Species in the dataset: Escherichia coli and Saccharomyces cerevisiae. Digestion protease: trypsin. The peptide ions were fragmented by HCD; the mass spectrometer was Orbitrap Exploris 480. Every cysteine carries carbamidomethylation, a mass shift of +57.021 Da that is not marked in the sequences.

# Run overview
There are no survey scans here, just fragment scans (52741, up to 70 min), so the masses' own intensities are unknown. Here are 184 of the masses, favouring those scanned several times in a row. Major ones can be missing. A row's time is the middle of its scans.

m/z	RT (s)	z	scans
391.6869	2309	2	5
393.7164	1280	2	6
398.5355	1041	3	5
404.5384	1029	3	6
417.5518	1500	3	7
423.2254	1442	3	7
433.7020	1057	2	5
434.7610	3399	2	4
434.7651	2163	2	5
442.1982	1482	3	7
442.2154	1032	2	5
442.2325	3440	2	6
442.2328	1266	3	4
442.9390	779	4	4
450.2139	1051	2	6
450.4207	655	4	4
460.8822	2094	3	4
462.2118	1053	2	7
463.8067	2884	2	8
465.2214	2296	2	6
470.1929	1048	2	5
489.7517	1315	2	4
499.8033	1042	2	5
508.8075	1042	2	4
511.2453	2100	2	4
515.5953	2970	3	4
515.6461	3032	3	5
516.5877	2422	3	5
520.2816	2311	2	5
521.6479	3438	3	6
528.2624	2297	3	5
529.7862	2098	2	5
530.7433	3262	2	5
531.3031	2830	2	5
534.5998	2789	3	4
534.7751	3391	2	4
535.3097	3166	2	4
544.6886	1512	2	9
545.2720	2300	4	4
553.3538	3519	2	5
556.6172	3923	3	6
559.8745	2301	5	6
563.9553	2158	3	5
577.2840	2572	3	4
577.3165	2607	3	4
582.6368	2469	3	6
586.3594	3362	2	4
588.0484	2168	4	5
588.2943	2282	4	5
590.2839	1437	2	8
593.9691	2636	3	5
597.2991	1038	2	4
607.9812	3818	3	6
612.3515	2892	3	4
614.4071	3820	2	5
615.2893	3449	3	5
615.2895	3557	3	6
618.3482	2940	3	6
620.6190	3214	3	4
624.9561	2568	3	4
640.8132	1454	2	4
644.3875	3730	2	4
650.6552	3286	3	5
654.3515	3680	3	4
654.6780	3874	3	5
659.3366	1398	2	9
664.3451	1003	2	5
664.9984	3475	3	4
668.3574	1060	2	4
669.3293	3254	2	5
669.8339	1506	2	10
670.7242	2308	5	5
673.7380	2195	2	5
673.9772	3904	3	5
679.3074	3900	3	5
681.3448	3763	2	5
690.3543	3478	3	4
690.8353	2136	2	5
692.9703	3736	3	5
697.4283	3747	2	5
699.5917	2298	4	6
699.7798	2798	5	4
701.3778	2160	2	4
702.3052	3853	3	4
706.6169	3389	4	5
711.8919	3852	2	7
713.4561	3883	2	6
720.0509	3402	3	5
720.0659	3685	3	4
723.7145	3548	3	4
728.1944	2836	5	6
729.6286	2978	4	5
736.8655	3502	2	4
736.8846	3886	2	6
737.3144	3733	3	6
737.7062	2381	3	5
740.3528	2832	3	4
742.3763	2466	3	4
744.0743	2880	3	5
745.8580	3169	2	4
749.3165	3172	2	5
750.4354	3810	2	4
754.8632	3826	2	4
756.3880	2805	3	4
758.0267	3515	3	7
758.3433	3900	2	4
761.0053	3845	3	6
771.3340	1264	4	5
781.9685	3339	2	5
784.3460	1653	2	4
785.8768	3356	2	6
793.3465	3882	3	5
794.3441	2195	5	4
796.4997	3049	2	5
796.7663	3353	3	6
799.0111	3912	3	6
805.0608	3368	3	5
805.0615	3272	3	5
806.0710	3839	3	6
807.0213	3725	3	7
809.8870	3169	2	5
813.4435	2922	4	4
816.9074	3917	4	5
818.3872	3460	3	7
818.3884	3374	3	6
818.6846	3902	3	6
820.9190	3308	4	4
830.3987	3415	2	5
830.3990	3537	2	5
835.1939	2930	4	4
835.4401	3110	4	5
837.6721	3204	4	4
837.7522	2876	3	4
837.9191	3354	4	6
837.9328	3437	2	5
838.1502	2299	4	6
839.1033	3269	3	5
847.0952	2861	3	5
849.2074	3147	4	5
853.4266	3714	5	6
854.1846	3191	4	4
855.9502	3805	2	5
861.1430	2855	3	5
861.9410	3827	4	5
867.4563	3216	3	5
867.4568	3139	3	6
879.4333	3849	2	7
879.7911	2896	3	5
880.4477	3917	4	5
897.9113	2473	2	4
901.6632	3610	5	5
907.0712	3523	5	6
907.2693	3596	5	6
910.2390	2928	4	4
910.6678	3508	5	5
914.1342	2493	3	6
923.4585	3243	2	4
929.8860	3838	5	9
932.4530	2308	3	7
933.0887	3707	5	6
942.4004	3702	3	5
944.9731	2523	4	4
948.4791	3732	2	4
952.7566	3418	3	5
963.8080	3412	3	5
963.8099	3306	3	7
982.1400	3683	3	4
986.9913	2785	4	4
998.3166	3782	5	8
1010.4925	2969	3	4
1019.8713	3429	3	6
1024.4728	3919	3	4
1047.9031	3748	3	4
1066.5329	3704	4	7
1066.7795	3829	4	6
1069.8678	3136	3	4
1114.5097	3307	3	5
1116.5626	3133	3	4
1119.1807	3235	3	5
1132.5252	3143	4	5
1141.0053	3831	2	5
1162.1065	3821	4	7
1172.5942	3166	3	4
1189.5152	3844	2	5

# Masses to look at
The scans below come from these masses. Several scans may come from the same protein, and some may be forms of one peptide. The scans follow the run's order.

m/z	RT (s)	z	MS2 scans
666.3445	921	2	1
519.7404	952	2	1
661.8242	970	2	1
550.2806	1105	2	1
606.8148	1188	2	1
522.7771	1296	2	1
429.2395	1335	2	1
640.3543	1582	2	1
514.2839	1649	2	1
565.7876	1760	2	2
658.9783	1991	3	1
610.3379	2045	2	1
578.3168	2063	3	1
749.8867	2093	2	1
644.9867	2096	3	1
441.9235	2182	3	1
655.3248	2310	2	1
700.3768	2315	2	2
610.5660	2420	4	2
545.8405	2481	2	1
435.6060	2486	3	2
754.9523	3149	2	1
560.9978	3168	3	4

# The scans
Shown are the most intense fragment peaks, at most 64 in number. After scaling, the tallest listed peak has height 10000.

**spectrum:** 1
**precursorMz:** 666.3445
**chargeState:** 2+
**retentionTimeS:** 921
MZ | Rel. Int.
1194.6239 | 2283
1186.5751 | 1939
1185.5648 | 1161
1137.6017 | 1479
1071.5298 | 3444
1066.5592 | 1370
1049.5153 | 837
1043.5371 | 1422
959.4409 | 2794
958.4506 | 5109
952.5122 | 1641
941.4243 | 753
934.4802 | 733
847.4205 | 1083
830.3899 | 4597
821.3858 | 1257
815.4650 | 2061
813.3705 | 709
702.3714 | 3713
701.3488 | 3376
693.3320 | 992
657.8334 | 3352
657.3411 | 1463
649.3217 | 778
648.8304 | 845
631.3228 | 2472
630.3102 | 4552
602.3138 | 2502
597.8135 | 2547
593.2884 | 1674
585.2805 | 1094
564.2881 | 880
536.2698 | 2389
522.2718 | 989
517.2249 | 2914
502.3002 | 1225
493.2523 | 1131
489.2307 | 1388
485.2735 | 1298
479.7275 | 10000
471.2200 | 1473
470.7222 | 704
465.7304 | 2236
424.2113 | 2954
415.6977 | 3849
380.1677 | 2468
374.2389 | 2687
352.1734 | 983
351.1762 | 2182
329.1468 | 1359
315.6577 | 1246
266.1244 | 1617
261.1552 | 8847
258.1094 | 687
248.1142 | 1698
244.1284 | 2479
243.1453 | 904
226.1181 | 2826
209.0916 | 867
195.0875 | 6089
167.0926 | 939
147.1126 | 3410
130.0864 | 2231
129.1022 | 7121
First choice: HGANHLAEQLNK [very high, 99%]
Protein: ATP-dependent RNA helicase RhlE (rhlE, P25888)
Assignments:
  147.1126 y1
  261.1552 y2
  374.2389 y3
  502.3002 y4
  702.3714 y6
  815.4650 y7
  952.5122 y8
  1066.5592 y9
  1137.6017 y10
  1194.6239 y11
  597.8135 y11^2
  195.0875 b2
  266.1244 b3
  380.1677 b4
  517.2249 b5
  630.3102 b6
  315.6577 b6^2
  701.3488 b7
  351.1762 b7^2
  830.3899 b8
  415.6977 b8^2
  958.4506 b9
  479.7275 b9^2
  1071.5298 b10
  536.2698 b10^2
  1185.5648 b11
  593.2884 b11^2
  129.1022 y1-H2O
  130.0864 y1-NH3
  243.1453 y2-H2O
  244.1284 y2-NH3
  485.2735 y4-NH3
  248.1142 b3-H2O
  813.3705 b8-NH3
  941.4243 b9-NH3
  470.7222 b9-H2O^2
  471.2200 b9-NH3^2
  167.0926 a2
  352.1734 a4
  489.2307 a5
  602.3138 a6
  1043.5371 a10
  657.3411 p-H2O^2
  657.8334 p-NH3^2
  258.1094 internal EQ
  329.1468 internal AEQ

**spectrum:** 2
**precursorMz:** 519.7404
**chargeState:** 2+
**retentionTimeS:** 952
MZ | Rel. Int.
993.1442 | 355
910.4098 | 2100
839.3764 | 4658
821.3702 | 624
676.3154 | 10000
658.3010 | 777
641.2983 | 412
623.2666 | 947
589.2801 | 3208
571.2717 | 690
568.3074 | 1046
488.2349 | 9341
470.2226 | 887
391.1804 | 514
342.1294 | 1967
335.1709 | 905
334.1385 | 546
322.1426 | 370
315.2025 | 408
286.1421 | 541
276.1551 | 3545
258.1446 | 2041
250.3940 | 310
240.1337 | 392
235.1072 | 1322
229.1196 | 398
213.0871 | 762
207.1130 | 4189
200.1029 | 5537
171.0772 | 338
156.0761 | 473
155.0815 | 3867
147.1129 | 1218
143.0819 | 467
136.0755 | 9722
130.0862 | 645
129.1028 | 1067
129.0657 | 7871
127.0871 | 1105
First choice: GAAYSTPDEK [very high, 99%]
Protein: Membrane protein insertase YidC (yidC, P65625)
Assignments:
  147.1129 y1
  276.1551 y2
  391.1804 y3
  488.2349 y4
  589.2801 y5
  676.3154 y6
  839.3764 y7
  910.4098 y8
  129.0657 b2
  200.1029 b3
  129.1028 y1-H2O
  130.0862 y1-NH3
  258.1446 y2-H2O
  470.2226 y4-H2O
  571.2717 y5-H2O
  286.1421 y5-H2O^2
  658.3010 y6-H2O
  821.3702 y7-H2O
  143.0819 internal AA
  207.1130 internal AY-CO
  213.0871 internal PD
  235.1072 internal AY
  342.1294 internal PDE
  136.0755 imm Y

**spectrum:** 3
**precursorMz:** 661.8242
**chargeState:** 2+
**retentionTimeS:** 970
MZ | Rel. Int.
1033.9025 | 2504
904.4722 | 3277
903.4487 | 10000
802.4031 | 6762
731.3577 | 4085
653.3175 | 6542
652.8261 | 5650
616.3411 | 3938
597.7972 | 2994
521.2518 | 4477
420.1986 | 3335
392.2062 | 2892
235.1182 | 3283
First choice: AGGPHTADEVVNR [high, 90%]
Protein: Uncharacterized isochorismatase family protein YecD (yecD, P0ADI8)
Assignments:
  616.3411 y5
  802.4031 y7
  903.4487 y8
  597.7972 y11^2
  420.1986 b5
  521.2518 b6
  392.2062 a5
  652.8261 p-H2O^2
  653.3175 p-NH3^2
  235.1182 internal PH

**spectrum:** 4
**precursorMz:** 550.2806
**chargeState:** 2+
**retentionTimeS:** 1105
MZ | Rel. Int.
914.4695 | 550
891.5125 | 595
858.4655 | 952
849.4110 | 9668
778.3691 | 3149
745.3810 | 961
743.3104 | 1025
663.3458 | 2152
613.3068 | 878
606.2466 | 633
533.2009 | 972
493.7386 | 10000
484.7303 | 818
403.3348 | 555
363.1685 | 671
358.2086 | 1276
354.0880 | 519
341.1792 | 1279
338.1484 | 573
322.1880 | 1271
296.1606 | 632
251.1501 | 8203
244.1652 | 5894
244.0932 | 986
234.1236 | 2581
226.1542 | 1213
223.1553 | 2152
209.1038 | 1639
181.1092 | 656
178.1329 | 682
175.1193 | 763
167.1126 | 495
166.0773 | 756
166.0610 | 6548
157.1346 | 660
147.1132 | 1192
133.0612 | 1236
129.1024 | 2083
First choice: IHADGFTNPK [very high, 99%]
Protein: N-acetylmuramoyl-L-alanine amidase AmiA (amiA, P36548)
Assignments:
  147.1132 y1
  244.1652 y2
  358.2086 y3
  663.3458 y6
  778.3691 y7
  849.4110 y8
  493.7386 y9^2
  251.1501 b2
  322.1880 b3
  129.1024 y1-H2O
  226.1542 y2-H2O
  341.1792 y3-NH3
  484.7303 y9-H2O^2
  223.1553 a2
  181.1092 internal HA-CO
  209.1038 internal HA
  244.0932 internal ADG
  363.1685 internal FTN

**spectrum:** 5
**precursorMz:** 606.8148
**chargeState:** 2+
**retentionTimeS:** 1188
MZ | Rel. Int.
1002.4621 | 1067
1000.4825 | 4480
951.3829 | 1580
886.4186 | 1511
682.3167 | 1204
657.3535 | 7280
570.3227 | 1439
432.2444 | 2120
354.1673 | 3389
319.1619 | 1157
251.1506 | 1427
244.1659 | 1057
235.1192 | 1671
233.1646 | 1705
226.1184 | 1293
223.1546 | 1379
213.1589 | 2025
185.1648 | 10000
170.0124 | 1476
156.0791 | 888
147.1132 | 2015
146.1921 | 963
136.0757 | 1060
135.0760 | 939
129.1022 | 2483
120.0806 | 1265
First choice: VINNDPQIGDK [very high, 99%]
Protein: Glycogen phosphorylase (glgP, P0AC86)
Assignments:
  147.1132 y1
  319.1619 y3
  432.2444 y4
  657.3535 y6
  886.4186 y8
  1000.4825 y9
  213.1589 b2
  129.1022 y1-H2O
  185.1648 a2
  226.1184 internal PQ

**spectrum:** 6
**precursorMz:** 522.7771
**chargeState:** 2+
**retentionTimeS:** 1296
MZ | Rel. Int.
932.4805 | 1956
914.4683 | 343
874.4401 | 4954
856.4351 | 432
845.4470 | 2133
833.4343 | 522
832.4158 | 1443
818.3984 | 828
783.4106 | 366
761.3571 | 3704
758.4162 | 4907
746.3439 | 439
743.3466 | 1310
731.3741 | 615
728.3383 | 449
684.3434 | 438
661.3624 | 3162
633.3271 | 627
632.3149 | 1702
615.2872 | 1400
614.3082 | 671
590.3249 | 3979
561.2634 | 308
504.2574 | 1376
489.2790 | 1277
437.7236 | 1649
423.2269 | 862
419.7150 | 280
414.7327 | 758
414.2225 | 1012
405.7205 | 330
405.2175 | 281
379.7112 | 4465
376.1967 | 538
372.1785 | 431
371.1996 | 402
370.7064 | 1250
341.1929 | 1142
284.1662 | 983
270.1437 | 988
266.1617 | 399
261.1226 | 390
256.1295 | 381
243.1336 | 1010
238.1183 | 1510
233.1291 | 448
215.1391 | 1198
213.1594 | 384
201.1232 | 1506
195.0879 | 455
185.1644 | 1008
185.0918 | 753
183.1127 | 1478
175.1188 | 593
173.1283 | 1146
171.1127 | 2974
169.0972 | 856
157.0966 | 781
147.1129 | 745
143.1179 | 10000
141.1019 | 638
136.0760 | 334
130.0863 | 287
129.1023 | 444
First choice: GILEQYGHK [very high, 99%]
Protein: Pyruvate formate-lyase 1-activating enzyme (pflA, P0A9N6)
Assignments:
  147.1129 y1
  341.1929 y3
  504.2574 y4
  632.3149 y5
  761.3571 y6
  874.4401 y7
  437.7236 y7^2
  171.1127 b2
  129.1023 y1-H2O
  130.0863 y1-NH3
  266.1617 y2-H2O
  615.2872 y5-NH3
  743.3466 y6-H2O
  372.1785 y6-H2O^2
  856.4351 y7-H2O
  143.1179 a2
  136.0760 imm Y
Likely also present: LSSPATLNSR/2 at m/z 523.29, with y1 175.1188, b2 201.1232, y3 376.1967, y4 489.2790, y5 590.3249, y6 661.3624, y7 758.4162, y8 845.4470, y9 932.4805

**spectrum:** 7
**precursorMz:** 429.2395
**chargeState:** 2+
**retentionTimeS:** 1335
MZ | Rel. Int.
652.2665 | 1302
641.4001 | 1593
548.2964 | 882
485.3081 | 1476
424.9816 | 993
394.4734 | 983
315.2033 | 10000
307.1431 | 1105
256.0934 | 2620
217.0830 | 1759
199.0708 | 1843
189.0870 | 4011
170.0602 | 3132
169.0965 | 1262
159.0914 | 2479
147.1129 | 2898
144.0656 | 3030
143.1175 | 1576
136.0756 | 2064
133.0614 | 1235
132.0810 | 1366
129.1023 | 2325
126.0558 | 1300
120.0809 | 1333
First choice: DTGVGIPAK [high, 95%]
Protein: Sensor histidine kinase RcsC (rcsC, P0DMC5)
Assignments:
  147.1129 y1
  315.2033 y3
  485.3081 y5
  641.4001 y7
  217.0830 b2
  129.1023 y1-H2O
  199.0708 b2-H2O
  256.0934 b3-H2O
  189.0870 a2
  169.0965 internal PA

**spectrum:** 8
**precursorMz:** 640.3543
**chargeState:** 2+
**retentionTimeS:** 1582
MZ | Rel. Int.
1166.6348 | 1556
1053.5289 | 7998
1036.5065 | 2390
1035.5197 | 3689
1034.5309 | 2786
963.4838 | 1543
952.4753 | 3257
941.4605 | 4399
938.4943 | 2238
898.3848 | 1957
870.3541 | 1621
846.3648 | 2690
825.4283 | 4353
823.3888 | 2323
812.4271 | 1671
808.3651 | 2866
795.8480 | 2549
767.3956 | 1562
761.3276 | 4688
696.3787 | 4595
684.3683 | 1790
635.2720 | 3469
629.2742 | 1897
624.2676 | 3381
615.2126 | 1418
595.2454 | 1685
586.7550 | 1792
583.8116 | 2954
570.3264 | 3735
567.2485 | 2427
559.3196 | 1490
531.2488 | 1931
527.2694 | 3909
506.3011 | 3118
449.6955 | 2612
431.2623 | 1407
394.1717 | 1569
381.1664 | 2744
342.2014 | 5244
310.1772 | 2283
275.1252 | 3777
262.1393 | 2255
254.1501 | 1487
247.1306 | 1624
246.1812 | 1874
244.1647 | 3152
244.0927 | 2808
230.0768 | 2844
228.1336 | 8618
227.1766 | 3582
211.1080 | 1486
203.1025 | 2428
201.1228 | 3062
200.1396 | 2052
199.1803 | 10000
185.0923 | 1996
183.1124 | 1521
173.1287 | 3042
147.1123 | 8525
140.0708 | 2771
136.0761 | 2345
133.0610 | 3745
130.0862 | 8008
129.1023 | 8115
First choice: LLDLEHQNAVK [very high, 99%]
Protein: ATP-dependent RNA helicase RhlE (rhlE, P25888)
Assignments:
  147.1123 y1
  246.1812 y2
  431.2623 y4
  559.3196 y5
  696.3787 y6
  825.4283 y7
  938.4943 y8
  1053.5289 y9
  527.2694 y9^2
  1166.6348 y10
  583.8116 y10^2
  227.1766 b2
  342.2014 b3
  963.4838 b8
  1034.5309 b9
  129.1023 y1-H2O
  130.0862 y1-NH3
  1035.5197 y9-H2O
  1036.5065 y9-NH3
  199.1803 a2

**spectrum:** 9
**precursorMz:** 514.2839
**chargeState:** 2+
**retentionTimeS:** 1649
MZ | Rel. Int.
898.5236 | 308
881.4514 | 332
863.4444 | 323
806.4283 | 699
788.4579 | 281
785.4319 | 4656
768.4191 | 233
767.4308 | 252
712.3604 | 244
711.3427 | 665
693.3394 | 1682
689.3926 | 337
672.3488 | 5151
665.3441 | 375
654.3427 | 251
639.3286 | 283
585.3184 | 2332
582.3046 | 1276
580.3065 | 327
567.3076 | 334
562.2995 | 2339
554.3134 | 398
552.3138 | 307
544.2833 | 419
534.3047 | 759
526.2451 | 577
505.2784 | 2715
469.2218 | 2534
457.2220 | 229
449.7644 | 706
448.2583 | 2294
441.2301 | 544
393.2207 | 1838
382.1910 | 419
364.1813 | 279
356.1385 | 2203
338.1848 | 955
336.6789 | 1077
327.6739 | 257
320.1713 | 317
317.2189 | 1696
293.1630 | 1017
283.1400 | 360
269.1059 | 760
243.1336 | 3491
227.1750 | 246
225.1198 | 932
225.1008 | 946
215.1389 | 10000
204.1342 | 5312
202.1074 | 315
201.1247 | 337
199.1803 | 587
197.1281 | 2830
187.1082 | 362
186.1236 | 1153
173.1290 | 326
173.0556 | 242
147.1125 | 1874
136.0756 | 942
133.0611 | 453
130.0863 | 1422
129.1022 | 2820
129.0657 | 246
First choice: ELLSHMIGK [very high, 99%]
Protein: ATP-dependent RNA helicase RhlE (rhlE, P25888)
Assignments:
  147.1125 y1
  204.1342 y2
  317.2189 y3
  448.2583 y4
  585.3184 y5
  293.1630 y5^2
  672.3488 y6
  336.6789 y6^2
  785.4319 y7
  393.2207 y7^2
  898.5236 y8
  449.7644 y8^2
  243.1336 b2
  580.3065 b5
  711.3427 b6
  881.4514 b8
  441.2301 b8^2
  129.1022 y1-H2O
  130.0863 y1-NH3
  186.1236 y2-H2O
  187.1082 y2-NH3
  654.3427 y6-H2O
  327.6739 y6-H2O^2
  767.4308 y7-H2O
  225.1198 b2-H2O
  562.2995 b5-H2O
  693.3394 b6-H2O
  806.4283 b7-H2O
  863.4444 b8-H2O
  215.1389 a2
  552.3138 a5
  505.2784 p-H2O^2
  173.1290 internal LS-CO
  199.1803 internal LL-CO
  201.1247 internal LS
  227.1750 internal LL
  269.1059 internal HM
  320.1713 internal LSH-H2O
  338.1848 internal LSH
  356.1385 internal SHM
  382.1910 internal HMI
  469.2218 internal LSHM

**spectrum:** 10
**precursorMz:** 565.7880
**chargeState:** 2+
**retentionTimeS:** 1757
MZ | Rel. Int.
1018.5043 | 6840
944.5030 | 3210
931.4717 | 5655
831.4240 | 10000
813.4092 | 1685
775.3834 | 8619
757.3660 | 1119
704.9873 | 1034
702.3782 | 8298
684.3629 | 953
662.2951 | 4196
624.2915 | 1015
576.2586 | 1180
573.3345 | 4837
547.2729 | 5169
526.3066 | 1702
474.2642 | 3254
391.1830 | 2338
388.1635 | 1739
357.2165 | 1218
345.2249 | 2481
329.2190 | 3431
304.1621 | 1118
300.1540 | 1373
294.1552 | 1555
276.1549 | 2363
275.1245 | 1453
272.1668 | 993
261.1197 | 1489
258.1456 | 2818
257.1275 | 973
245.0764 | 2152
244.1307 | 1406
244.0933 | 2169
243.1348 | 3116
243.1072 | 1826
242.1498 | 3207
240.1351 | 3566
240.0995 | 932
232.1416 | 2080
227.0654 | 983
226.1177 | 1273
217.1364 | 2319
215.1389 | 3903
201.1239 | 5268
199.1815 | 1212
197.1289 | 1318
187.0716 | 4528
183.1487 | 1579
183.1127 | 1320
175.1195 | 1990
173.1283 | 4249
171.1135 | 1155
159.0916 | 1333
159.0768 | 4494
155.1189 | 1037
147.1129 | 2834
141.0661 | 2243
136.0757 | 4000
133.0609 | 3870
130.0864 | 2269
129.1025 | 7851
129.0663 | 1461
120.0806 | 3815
First choice: GEIEEVELGR [very high, 99%]
Protein: Dihydrolipoyllysine-residue acetyltransferase component of pyruvate dehydrogenase complex (aceF, P06959)
Assignments:
  175.1195 y1
  232.1416 y2
  345.2249 y3
  474.2642 y4
  573.3345 y5
  702.3782 y6
  831.4240 y7
  944.5030 y8
  187.0716 b2
  300.1540 b3
  684.3629 y6-H2O
  813.4092 y7-H2O
  159.0768 a2

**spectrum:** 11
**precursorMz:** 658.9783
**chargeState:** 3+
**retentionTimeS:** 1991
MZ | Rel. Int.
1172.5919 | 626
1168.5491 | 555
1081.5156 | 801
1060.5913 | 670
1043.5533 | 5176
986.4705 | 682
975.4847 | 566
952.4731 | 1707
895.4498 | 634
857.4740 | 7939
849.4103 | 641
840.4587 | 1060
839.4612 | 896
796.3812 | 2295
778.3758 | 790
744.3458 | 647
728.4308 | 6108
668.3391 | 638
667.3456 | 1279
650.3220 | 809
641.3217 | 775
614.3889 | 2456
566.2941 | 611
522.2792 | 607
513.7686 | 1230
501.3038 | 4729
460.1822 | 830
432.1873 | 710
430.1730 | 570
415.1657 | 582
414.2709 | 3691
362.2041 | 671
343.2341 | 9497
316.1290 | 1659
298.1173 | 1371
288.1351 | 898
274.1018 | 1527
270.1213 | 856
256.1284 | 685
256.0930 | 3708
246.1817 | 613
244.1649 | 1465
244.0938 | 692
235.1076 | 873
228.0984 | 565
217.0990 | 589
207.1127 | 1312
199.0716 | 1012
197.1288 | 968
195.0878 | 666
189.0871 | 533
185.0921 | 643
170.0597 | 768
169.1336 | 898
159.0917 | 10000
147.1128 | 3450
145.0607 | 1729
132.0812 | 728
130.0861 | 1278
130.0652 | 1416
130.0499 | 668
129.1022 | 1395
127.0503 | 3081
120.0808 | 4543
First choice: HGADLFM(+15.99)SIHADGFTNPK with an M+1 precursor [moderate, 75%]
Protein: N-acetylmuramoyl-L-alanine amidase AmiA (amiA, P36548), if the peptide is right
Assignments:
  147.1128 y1
  244.1649 y2
  778.3758 y7
  849.4103 y8
  986.4705 y9
  195.0878 b2
  129.1022 y1-H2O
  130.0861 y1-NH3
  120.0808 imm F

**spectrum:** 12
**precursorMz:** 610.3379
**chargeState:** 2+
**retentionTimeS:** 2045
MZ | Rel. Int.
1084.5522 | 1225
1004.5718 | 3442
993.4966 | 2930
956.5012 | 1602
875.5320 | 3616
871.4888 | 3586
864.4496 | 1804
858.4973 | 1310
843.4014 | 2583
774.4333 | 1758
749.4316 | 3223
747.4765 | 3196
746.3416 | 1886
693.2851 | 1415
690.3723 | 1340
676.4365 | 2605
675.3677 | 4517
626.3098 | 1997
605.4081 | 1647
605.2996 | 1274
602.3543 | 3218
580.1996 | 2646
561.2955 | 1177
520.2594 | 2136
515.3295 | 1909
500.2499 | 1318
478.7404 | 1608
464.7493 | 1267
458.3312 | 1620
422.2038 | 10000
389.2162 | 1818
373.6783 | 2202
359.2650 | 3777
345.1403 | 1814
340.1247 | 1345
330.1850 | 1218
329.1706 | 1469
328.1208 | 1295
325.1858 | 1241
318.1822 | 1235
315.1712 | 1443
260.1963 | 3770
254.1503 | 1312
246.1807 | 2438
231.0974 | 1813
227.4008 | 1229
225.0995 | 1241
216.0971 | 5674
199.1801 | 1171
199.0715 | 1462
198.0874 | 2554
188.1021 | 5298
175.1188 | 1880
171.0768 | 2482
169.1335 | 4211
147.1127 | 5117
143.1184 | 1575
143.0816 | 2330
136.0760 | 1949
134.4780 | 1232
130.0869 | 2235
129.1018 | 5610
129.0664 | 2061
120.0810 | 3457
First choice: NTEQAAFVVLK [very high, 99%]
Protein: N-acetylmuramoyl-L-alanine amidase AmiA (amiA, P36548)
Assignments:
  147.1127 y1
  260.1963 y2
  359.2650 y3
  458.3312 y4
  605.4081 y5
  676.4365 y6
  747.4765 y7
  875.5320 y8
  1004.5718 y9
  216.0971 b2
  345.1403 b3
  129.1018 y1-H2O
  130.0869 y1-NH3
  858.4973 y8-NH3
  198.0874 b2-H2O
  199.0715 b2-NH3
  843.4014 b8-H2O
  188.1021 a2
  318.1822 internal AFV
  389.2162 internal AAFV
  120.0810 imm F

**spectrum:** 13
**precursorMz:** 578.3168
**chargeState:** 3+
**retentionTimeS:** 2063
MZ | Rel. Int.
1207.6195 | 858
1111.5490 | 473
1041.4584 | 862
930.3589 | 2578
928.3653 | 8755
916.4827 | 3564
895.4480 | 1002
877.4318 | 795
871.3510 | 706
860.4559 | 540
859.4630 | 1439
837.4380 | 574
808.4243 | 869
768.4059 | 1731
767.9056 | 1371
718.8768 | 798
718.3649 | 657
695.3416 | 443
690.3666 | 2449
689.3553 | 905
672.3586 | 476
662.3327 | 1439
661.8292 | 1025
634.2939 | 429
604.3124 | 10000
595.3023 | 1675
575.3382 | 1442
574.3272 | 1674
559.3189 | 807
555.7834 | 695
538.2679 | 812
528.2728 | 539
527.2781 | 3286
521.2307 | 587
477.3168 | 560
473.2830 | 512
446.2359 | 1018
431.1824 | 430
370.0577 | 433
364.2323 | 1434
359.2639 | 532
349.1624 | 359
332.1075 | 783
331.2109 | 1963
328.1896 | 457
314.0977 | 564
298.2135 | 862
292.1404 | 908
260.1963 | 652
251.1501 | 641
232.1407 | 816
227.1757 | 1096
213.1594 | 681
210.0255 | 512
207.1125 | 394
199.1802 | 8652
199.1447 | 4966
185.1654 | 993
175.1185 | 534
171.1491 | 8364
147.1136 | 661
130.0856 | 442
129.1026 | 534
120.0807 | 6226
First choice: VVVLDPGHGGIDTGAIGR [very high, 99%]
Protein: N-acetylmuramoyl-L-alanine amidase AmiA (amiA, P36548)
Assignments:
  175.1185 y1
  232.1407 y2
  473.2830 y5
  574.3272 y6
  689.3553 y7
  859.4630 y9
  916.4827 y10
  527.2781 y11^2
  555.7834 y12^2
  1207.6195 y13
  604.3124 y13^2
  661.8292 y14^2
  718.3649 y15^2
  767.9056 y16^2
  199.1447 b2
  298.2135 b3
  595.3023 y13-H2O^2
  808.4243 y17-H2O^2
  171.1491 a2
  185.1654 internal VL-CO
  213.1594 internal VL
  292.1404 internal PGH
  349.1624 internal PGHG
  662.3327 y14^2 13C
  768.4059 y16^2 13C
Likely also present: IIHLTDDSFDTDVLK/3 at m/z 577.96, with y1 147.1136, b2 227.1757, y2 260.1963, y3 359.2639, b3 364.2323, b4 477.3168, y5 575.3382, y6 690.3666, y7 837.4380, b8 895.4480

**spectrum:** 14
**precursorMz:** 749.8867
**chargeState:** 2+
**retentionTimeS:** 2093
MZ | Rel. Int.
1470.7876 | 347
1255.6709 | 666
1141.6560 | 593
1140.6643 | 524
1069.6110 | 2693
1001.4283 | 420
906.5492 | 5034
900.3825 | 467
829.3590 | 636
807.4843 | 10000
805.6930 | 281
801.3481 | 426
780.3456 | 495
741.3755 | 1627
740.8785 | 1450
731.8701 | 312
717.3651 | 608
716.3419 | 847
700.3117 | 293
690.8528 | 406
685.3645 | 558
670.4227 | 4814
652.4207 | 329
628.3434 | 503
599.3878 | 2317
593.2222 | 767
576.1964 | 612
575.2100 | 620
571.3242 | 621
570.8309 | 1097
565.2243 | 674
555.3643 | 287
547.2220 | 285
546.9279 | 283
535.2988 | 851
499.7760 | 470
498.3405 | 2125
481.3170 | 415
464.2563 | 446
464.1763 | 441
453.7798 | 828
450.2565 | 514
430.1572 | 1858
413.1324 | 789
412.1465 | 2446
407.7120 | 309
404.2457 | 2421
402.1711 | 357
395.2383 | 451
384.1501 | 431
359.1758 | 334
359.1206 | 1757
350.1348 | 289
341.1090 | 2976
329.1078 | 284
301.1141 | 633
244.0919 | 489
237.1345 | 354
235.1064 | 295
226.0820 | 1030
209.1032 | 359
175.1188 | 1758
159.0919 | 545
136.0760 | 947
First choice: ENDAYVHATPLIR [very high, 99%]
Protein: Dihydrolipoyllysine-residue acetyltransferase component of pyruvate dehydrogenase complex (aceF, P06959)
Assignments:
  175.1188 y1
  498.3405 y4
  599.3878 y5
  670.4227 y6
  807.4843 y7
  404.2457 y7^2
  906.5492 y8
  453.7798 y8^2
  1069.6110 y9
  1140.6643 y10
  570.8309 y10^2
  1255.6709 y11
  628.3434 y11^2
  685.3645 y12^2
  244.0919 b2
  359.1206 b3
  430.1572 b4
  593.2222 b5
  829.3590 b7
  900.3825 b8
  1001.4283 b9
  481.3170 y4-NH3
  652.4207 y6-H2O
  395.2383 y7-H2O^2
  226.0820 b2-H2O
  341.1090 b3-H2O
  412.1465 b4-H2O
  413.1324 b4-NH3
  575.2100 b5-H2O
  576.1964 b5-NH3
  565.2243 a5
  801.3481 a7
  740.8785 p-H2O^2
  741.3755 p-NH3^2
  209.1032 internal HA
  235.1064 internal AY
  237.1345 internal VH
  301.1141 internal NDA
  350.1348 internal DAY
  464.1763 internal NDAY
  136.0760 imm Y

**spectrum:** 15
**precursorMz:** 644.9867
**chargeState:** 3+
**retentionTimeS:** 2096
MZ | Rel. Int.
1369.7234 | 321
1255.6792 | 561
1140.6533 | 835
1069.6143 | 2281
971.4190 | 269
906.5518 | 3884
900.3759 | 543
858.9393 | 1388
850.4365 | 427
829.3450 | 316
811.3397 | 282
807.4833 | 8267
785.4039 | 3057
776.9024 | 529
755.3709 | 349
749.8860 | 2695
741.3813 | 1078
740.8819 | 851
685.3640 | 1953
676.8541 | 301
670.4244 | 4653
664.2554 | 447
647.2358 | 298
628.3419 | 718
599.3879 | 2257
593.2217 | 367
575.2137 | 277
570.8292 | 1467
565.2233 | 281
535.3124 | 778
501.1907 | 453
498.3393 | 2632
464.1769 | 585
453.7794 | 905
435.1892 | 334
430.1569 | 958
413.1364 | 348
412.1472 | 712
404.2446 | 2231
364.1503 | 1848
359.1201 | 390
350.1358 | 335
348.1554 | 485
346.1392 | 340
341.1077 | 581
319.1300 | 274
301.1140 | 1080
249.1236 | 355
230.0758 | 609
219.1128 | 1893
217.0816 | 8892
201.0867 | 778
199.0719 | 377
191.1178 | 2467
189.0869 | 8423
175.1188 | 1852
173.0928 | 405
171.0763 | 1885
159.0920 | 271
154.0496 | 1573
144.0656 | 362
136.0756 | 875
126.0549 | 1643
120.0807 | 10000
Against scan 14, this peptide measures about 434.18 Da heavier. The peaks in common include scan 14's y8, y8^2, y9, y10, y10^2, y11, y11^2 and y12^2.
First choice: SEFAENDAYVHATPLIR [very high, 99%]
Protein: Dihydrolipoyllysine-residue acetyltransferase component of pyruvate dehydrogenase complex (aceF, P06959)
Assignments:
  175.1188 y1
  498.3393 y4
  599.3879 y5
  670.4244 y6
  807.4833 y7
  404.2446 y7^2
  906.5518 y8
  453.7794 y8^2
  1069.6143 y9
  535.3124 y9^2
  1140.6533 y10
  570.8292 y10^2
  1255.6792 y11
  628.3419 y11^2
  1369.7234 y12
  685.3640 y12^2
  749.8860 y13^2
  785.4039 y14^2
  858.9393 y15^2
  217.0816 b2
  364.1503 b3
  435.1892 b4
  676.8541 y12-NH3^2
  740.8819 y13-H2O^2
  199.0719 b2-H2O
  346.1392 b3-H2O
  189.0869 a2
  173.0928 internal AT
  191.1178 internal FA-CO
  201.0867 internal AE
  219.1128 internal FA
  230.0758 internal ND
  301.1140 internal NDA
  341.1077 internal END-H2O
  348.1554 internal EFA
  350.1358 internal DAY
  359.1201 internal END
  430.1569 internal AEND
  464.1769 internal NDAY
  120.0807 imm F
  136.0756 imm Y
  741.3813 y13-H2O^2 13C

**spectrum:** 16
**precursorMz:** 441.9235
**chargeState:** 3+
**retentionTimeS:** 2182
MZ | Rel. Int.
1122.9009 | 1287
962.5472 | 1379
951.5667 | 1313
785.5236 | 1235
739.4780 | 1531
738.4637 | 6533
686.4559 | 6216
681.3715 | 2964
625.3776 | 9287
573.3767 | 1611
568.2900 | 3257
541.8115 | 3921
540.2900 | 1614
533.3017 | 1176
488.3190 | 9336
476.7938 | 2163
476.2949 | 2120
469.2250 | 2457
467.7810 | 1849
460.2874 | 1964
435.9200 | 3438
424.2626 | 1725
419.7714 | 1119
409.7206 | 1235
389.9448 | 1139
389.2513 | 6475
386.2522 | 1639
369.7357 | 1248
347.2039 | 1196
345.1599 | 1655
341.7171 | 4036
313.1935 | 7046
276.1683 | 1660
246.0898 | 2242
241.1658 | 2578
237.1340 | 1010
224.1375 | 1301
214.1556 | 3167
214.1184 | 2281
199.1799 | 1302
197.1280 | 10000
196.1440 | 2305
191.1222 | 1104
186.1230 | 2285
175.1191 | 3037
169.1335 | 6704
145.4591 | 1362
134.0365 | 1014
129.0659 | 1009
First choice: QLMNVLHVITR [very high, 99%]
Protein: Glycogen phosphorylase (glgP, P0AC86)
Assignments:
  175.1191 y1
  276.1683 y2
  389.2513 y3
  488.3190 y4
  625.3776 y5
  313.1935 y5^2
  738.4637 y6
  369.7357 y6^2
  951.5667 y8
  476.2949 y8^2
  541.8115 y9^2
  186.1230 y3-H2O^2
  467.7810 y8-NH3^2
  533.3017 y9-NH3^2
  224.1375 b2-H2O
  469.2250 b4-H2O
  568.2900 b5-H2O
  681.3715 b6-H2O
  409.7206 b7-H2O^2
  214.1556 a2
  435.9200 p-H2O^3
  214.1184 internal NV
  237.1340 internal HV
  246.0898 internal MN
  345.1599 internal MNV
  476.7938 y8^2 13C

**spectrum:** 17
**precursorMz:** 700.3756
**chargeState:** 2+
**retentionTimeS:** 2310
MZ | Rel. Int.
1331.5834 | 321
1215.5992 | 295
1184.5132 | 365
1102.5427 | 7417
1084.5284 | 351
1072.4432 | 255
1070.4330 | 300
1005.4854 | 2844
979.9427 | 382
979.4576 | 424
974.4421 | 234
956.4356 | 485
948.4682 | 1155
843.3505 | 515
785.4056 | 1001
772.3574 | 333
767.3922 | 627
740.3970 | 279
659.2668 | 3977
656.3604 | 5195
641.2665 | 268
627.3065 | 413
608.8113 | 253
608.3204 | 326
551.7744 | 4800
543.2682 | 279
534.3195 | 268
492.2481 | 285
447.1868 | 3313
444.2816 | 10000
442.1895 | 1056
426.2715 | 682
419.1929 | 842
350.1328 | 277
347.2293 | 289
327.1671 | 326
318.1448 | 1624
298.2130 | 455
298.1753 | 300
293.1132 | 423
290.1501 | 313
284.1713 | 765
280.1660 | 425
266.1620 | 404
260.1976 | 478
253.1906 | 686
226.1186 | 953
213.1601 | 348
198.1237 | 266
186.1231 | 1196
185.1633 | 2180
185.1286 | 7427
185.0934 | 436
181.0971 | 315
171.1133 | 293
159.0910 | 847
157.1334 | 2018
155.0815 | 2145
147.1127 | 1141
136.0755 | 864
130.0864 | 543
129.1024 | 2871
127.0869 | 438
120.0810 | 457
First choice: IAIPGYEPDPSIK [very high, 99%]
Protein: ATP-dependent RNA helicase RhlE (rhlE, P25888)
Assignments:
  147.1127 y1
  260.1976 y2
  347.2293 y3
  444.2816 y4
  656.3604 y6
  785.4056 y7
  948.4682 y8
  1005.4854 y9
  1102.5427 y10
  551.7744 y10^2
  608.3204 y11^2
  185.1286 b2
  298.2130 b3
  129.1024 y1-H2O
  130.0864 y1-NH3
  426.2715 y4-H2O
  767.3922 y7-H2O
  1084.5284 y10-H2O
  157.1334 a2
  127.0869 internal PG-CO
  155.0815 internal PG
  185.0934 internal PS
  280.1660 internal PSI-H2O
  293.1132 internal YE
  298.1753 internal PSI
  318.1448 internal PGY
  350.1328 internal GYE
  447.1868 internal PGYE
  659.2668 internal PGYEPD
  136.0755 imm Y

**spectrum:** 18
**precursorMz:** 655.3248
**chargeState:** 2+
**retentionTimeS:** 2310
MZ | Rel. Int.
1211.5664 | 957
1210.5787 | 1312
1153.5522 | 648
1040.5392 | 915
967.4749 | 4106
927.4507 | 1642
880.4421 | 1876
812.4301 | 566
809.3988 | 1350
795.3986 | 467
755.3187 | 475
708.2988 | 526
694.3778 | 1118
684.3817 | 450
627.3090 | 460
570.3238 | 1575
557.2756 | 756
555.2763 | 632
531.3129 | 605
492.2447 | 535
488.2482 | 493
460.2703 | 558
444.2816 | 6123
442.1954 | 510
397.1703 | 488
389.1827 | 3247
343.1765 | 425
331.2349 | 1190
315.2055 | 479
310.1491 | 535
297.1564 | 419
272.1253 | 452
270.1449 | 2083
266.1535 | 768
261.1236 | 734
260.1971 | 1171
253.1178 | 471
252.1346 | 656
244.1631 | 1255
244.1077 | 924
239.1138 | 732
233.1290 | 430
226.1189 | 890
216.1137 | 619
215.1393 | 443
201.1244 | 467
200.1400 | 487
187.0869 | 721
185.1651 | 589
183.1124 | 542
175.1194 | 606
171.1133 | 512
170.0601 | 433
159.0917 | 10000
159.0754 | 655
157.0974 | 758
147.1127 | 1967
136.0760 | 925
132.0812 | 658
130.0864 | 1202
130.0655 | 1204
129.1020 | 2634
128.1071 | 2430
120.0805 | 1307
First choice: VGWSADYAEALK [very high, 99%]
Protein: Uncharacterized isochorismatase family protein YecD (yecD, P0ADI8)
Assignments:
  147.1127 y1
  260.1971 y2
  331.2349 y3
  531.3129 y5
  694.3778 y6
  809.3988 y7
  880.4421 y8
  967.4749 y9
  1153.5522 y10
  1210.5787 y11
  157.0974 b2
  343.1765 b3
  130.0864 y1-NH3
  129.1020 a2
  159.0754 internal SA
  216.1137 internal GW-CO
  244.1077 internal GW
  272.1253 internal AEA
  136.0760 imm Y
  159.0917 imm W

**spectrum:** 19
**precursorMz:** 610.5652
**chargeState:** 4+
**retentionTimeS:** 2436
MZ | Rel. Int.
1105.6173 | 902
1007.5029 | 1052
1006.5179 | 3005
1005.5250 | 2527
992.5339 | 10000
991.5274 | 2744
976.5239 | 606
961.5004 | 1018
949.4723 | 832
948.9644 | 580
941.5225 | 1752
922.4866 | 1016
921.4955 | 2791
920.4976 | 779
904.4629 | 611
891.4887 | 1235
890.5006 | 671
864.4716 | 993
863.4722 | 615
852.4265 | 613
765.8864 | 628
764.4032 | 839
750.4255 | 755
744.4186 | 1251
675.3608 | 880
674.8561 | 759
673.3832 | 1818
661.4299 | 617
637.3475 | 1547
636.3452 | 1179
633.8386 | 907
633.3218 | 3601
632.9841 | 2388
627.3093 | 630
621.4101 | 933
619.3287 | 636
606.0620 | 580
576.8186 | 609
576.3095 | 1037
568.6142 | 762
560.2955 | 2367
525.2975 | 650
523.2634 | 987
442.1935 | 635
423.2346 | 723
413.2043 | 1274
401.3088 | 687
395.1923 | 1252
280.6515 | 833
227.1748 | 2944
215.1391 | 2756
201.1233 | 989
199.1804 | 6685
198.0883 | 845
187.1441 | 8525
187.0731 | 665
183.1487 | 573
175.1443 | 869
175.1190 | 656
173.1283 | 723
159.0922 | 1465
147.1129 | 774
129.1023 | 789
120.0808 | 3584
First choice: QSITLPPHLDTGSSNFALHTFR [high, 90%]
Protein: Membrane protein insertase YidC (yidC, P65625)
Assignments:
  175.1190 y1
  423.2346 y3
  560.2955 y4
  280.6515 y4^2
  673.3832 y5
  744.4186 y6
  891.4887 y7
  1005.5250 y8
  948.9644 y17^2
  632.9841 y17^3
  198.0883 b2-H2O
  413.2043 b4-NH3
  525.2975 b5-H2O
  765.8864 b15-H2O^2
  606.0620 p-H2O^4
  120.0808 imm F
  633.3218 y17^3 13C
  949.4723 y17^2 13C
Likely also present: IIAGNIINFSR/2 at m/z 609.36, with b2 227.1748, y4 523.2634, y5 636.3452, y7 863.4722, y8 920.4976, y9 991.5274

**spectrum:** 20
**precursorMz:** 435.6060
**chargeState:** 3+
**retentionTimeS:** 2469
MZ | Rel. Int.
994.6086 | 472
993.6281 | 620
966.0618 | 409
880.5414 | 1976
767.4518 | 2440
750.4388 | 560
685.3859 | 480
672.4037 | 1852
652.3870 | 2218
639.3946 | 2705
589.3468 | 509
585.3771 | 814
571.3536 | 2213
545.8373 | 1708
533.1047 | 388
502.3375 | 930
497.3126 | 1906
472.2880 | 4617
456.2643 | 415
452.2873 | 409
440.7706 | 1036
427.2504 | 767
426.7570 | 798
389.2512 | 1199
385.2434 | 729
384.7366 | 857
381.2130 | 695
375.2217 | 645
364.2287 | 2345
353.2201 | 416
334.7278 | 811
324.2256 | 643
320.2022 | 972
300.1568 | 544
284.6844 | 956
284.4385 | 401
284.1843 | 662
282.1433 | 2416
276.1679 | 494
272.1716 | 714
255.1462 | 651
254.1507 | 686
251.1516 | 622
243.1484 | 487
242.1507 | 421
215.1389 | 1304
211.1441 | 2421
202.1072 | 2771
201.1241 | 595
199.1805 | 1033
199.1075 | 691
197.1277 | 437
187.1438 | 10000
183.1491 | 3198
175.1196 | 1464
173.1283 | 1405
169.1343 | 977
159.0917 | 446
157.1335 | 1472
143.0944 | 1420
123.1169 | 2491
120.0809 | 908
First choice: TLPLLQHLITR [very high, 99%]
Protein: ATP-dependent RNA helicase RhlE (rhlE, P25888)
Assignments:
  175.1196 y1
  276.1679 y2
  389.2512 y3
  502.3375 y4
  639.3946 y5
  320.2022 y5^2
  767.4518 y6
  880.5414 y7
  440.7706 y7^2
  993.6281 y8
  497.3126 y8^2
  545.8373 y9^2
  364.2287 y9^3
  215.1389 b2
  750.4388 y6-NH3
  375.2217 y6-H2O^2
  197.1277 b2-H2O
  187.1438 a2
  452.2873 internal PLLQ
  589.3468 internal PLLQH

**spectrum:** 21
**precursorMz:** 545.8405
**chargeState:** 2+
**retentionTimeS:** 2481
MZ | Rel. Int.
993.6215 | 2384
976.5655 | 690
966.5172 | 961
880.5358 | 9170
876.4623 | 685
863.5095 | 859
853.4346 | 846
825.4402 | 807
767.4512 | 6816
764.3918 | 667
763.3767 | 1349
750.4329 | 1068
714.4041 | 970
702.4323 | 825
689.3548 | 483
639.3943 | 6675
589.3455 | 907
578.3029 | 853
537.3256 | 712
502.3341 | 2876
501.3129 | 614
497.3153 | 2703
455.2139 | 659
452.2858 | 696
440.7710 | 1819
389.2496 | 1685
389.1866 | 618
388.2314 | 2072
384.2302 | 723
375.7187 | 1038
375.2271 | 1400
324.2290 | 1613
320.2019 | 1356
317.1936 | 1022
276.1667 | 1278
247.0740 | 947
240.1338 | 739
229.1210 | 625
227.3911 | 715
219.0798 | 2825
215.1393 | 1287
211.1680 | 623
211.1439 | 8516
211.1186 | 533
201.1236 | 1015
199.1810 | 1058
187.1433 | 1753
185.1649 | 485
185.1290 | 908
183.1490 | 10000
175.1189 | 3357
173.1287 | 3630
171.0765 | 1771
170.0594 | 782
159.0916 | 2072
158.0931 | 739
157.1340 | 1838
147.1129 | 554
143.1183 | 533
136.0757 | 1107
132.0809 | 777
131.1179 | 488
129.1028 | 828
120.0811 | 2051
Compared with scan 20, this peptide measures about 214.13 Da lighter. The peaks in common include scan 20's y4, y5, y5^2, y6, y7, y7^2, y8 and y8^2.
First choice: PLLQHLITR [very high, 99%]
Protein: ATP-dependent RNA helicase RhlE (rhlE, P25888)
Assignments:
  175.1189 y1
  276.1667 y2
  389.2496 y3
  502.3341 y4
  639.3943 y5
  320.2019 y5^2
  767.4512 y6
  384.2302 y6^2
  880.5358 y7
  440.7710 y7^2
  993.6215 y8
  497.3153 y8^2
  211.1439 b2
  324.2290 b3
  452.2858 b4
  589.3455 b5
  702.4323 b6
  158.0931 y1-NH3
  750.4329 y6-NH3
  375.2271 y6-H2O^2
  375.7187 y6-NH3^2
  863.5095 y7-NH3
  183.1490 a2
  537.3256 p-NH3^2
  187.1433 internal IT-CO
  215.1393 internal IT

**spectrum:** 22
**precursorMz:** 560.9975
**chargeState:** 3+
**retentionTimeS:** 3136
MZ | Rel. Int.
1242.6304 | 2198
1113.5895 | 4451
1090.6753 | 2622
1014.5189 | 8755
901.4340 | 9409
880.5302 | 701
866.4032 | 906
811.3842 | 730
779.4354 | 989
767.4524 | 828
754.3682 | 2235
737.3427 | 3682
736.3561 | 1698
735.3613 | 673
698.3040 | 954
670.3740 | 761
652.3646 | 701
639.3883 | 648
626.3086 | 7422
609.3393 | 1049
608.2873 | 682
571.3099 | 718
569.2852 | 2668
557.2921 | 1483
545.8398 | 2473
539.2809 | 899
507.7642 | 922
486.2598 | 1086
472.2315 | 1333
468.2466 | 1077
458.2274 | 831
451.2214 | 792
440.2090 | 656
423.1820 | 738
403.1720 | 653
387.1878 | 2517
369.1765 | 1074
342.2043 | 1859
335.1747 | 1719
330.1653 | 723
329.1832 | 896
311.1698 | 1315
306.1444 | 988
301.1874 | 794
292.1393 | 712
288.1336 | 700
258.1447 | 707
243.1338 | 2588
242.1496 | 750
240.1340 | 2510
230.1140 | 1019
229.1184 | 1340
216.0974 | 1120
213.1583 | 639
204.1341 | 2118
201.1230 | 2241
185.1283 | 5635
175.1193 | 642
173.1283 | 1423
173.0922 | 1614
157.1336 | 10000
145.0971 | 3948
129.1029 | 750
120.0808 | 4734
Against scan 20, the neutral mass is about 376.17 Da heavier. Shared peaks include scan 20's y1, y5, y6, y7 and y9^2.
First choice: TAGFTLPLLQHLITR [very high, 99%]
Protein: ATP-dependent RNA helicase RhlE (rhlE, P25888)
Assignments:
  175.1193 y1
  639.3883 y5
  767.4524 y6
  880.5302 y7
  1090.6753 y9
  545.8398 y9^2
  173.0922 b2
  230.1140 b3
  145.0971 a2
  120.0808 imm F

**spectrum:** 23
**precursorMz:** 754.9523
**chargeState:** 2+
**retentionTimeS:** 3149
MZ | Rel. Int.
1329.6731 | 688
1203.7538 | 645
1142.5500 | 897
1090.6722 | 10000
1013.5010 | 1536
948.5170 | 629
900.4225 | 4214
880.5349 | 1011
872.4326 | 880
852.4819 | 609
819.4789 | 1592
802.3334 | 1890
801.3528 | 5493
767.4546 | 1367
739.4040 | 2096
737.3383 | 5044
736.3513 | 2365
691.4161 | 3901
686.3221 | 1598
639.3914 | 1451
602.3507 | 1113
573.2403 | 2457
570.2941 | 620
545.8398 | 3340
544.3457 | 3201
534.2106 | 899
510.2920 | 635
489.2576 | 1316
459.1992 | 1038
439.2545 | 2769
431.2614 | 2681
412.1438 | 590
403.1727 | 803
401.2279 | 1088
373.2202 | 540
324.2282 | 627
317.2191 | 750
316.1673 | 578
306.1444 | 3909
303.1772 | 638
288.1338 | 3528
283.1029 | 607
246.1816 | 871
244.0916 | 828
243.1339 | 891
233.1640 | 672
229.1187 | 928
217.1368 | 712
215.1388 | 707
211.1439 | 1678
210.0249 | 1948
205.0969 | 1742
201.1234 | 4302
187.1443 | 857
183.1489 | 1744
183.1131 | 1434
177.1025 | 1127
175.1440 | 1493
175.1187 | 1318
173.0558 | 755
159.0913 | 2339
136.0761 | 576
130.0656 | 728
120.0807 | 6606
Compared with scan 22, this peptide measures about 172.08 Da lighter. The peaks in common include that scan's y1, y5, y6, y7, y9 and y9^2.
First choice: GFTLPLLQHLITR [very high, 99%]
Protein: ATP-dependent RNA helicase RhlE (rhlE, P25888)
Assignments:
  175.1187 y1
  639.3914 y5
  767.4546 y6
  880.5349 y7
  1090.6722 y9
  545.8398 y9^2
  1203.7538 y10
  205.0969 b2
  306.1444 b3
  288.1338 b3-H2O
  177.1025 a2
  324.2282 internal LPL
  120.0807 imm F

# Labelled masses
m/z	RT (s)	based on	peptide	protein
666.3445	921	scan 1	HGANHLAEQLNK	rhlE
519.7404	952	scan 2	GAAYSTPDEK	yidC
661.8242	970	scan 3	AGGPHTADEVVNR	yecD
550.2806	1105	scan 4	IHADGFTNPK	amiA
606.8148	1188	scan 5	VINNDPQIGDK	glgP
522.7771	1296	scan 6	GILEQYGHK	pflA
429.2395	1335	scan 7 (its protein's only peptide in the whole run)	DTGVGIPAK	rcsC (rests on one peptide)
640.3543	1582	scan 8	LLDLEHQNAVK	rhlE
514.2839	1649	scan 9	ELLSHMIGK	rhlE
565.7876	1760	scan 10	GEIEEVELGR	aceF
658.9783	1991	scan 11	HGADLFM(+15.99)SIHADGFTNPK with an M+1 precursor (uncertain)	amiA, if the peptide is right
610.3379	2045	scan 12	NTEQAAFVVLK	amiA
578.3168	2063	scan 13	VVVLDPGHGGIDTGAIGR	amiA
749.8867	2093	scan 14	ENDAYVHATPLIR	aceF
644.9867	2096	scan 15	SEFAENDAYVHATPLIR	aceF
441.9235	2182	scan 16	QLMNVLHVITR	glgP
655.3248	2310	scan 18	VGWSADYAEALK	yecD
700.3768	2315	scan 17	IAIPGYEPDPSIK	rhlE
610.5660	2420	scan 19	QSITLPPHLDTGSSNFALHTFR	yidC
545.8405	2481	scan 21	PLLQHLITR	rhlE
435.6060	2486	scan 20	TLPLLQHLITR	rhlE
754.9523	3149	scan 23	GFTLPLLQHLITR	rhlE
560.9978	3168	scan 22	TAGFTLPLLQHLITR	rhlE

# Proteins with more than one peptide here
- Scans 1, 8, 9, 17, 20, 21, 22 and 23: 8 peptides of ATP-dependent RNA helicase RhlE (rhlE, P25888). These scans cover residues 52-66, 136-146, 234-242, 256-267 and 371-383 of its 454 residues.
- Scans 2 and 19: 2 peptides of Membrane protein insertase YidC (yidC, P65625). These scans cover residues 198-229 of its 548 residues.
- Scans 3 and 18: 2 peptides of Uncharacterized isochorismatase family protein YecD (yecD, P0ADI8). These scans cover residues 24-36 and 56-67 of its 188 residues.
- Scans 4, 12 and 13: 3 peptides of N-acetylmuramoyl-L-alanine amidase AmiA (amiA, P36548). These scans cover residues 58-75, 132-141 and 222-232 of its 289 residues. Scan 11 may belong here too.
- Scans 5 and 16: 2 peptides of Glycogen phosphorylase (glgP, P0AC86). These scans cover residues 558-568 and 611-621 of its 815 residues.
- Scans 10, 14 and 15: 3 peptides of Dihydrolipoyllysine-residue acetyltransferase component of pyruvate dehydrogenase complex (aceF, P06959). These scans cover residues 318-334 and 398-407 of its 630 residues.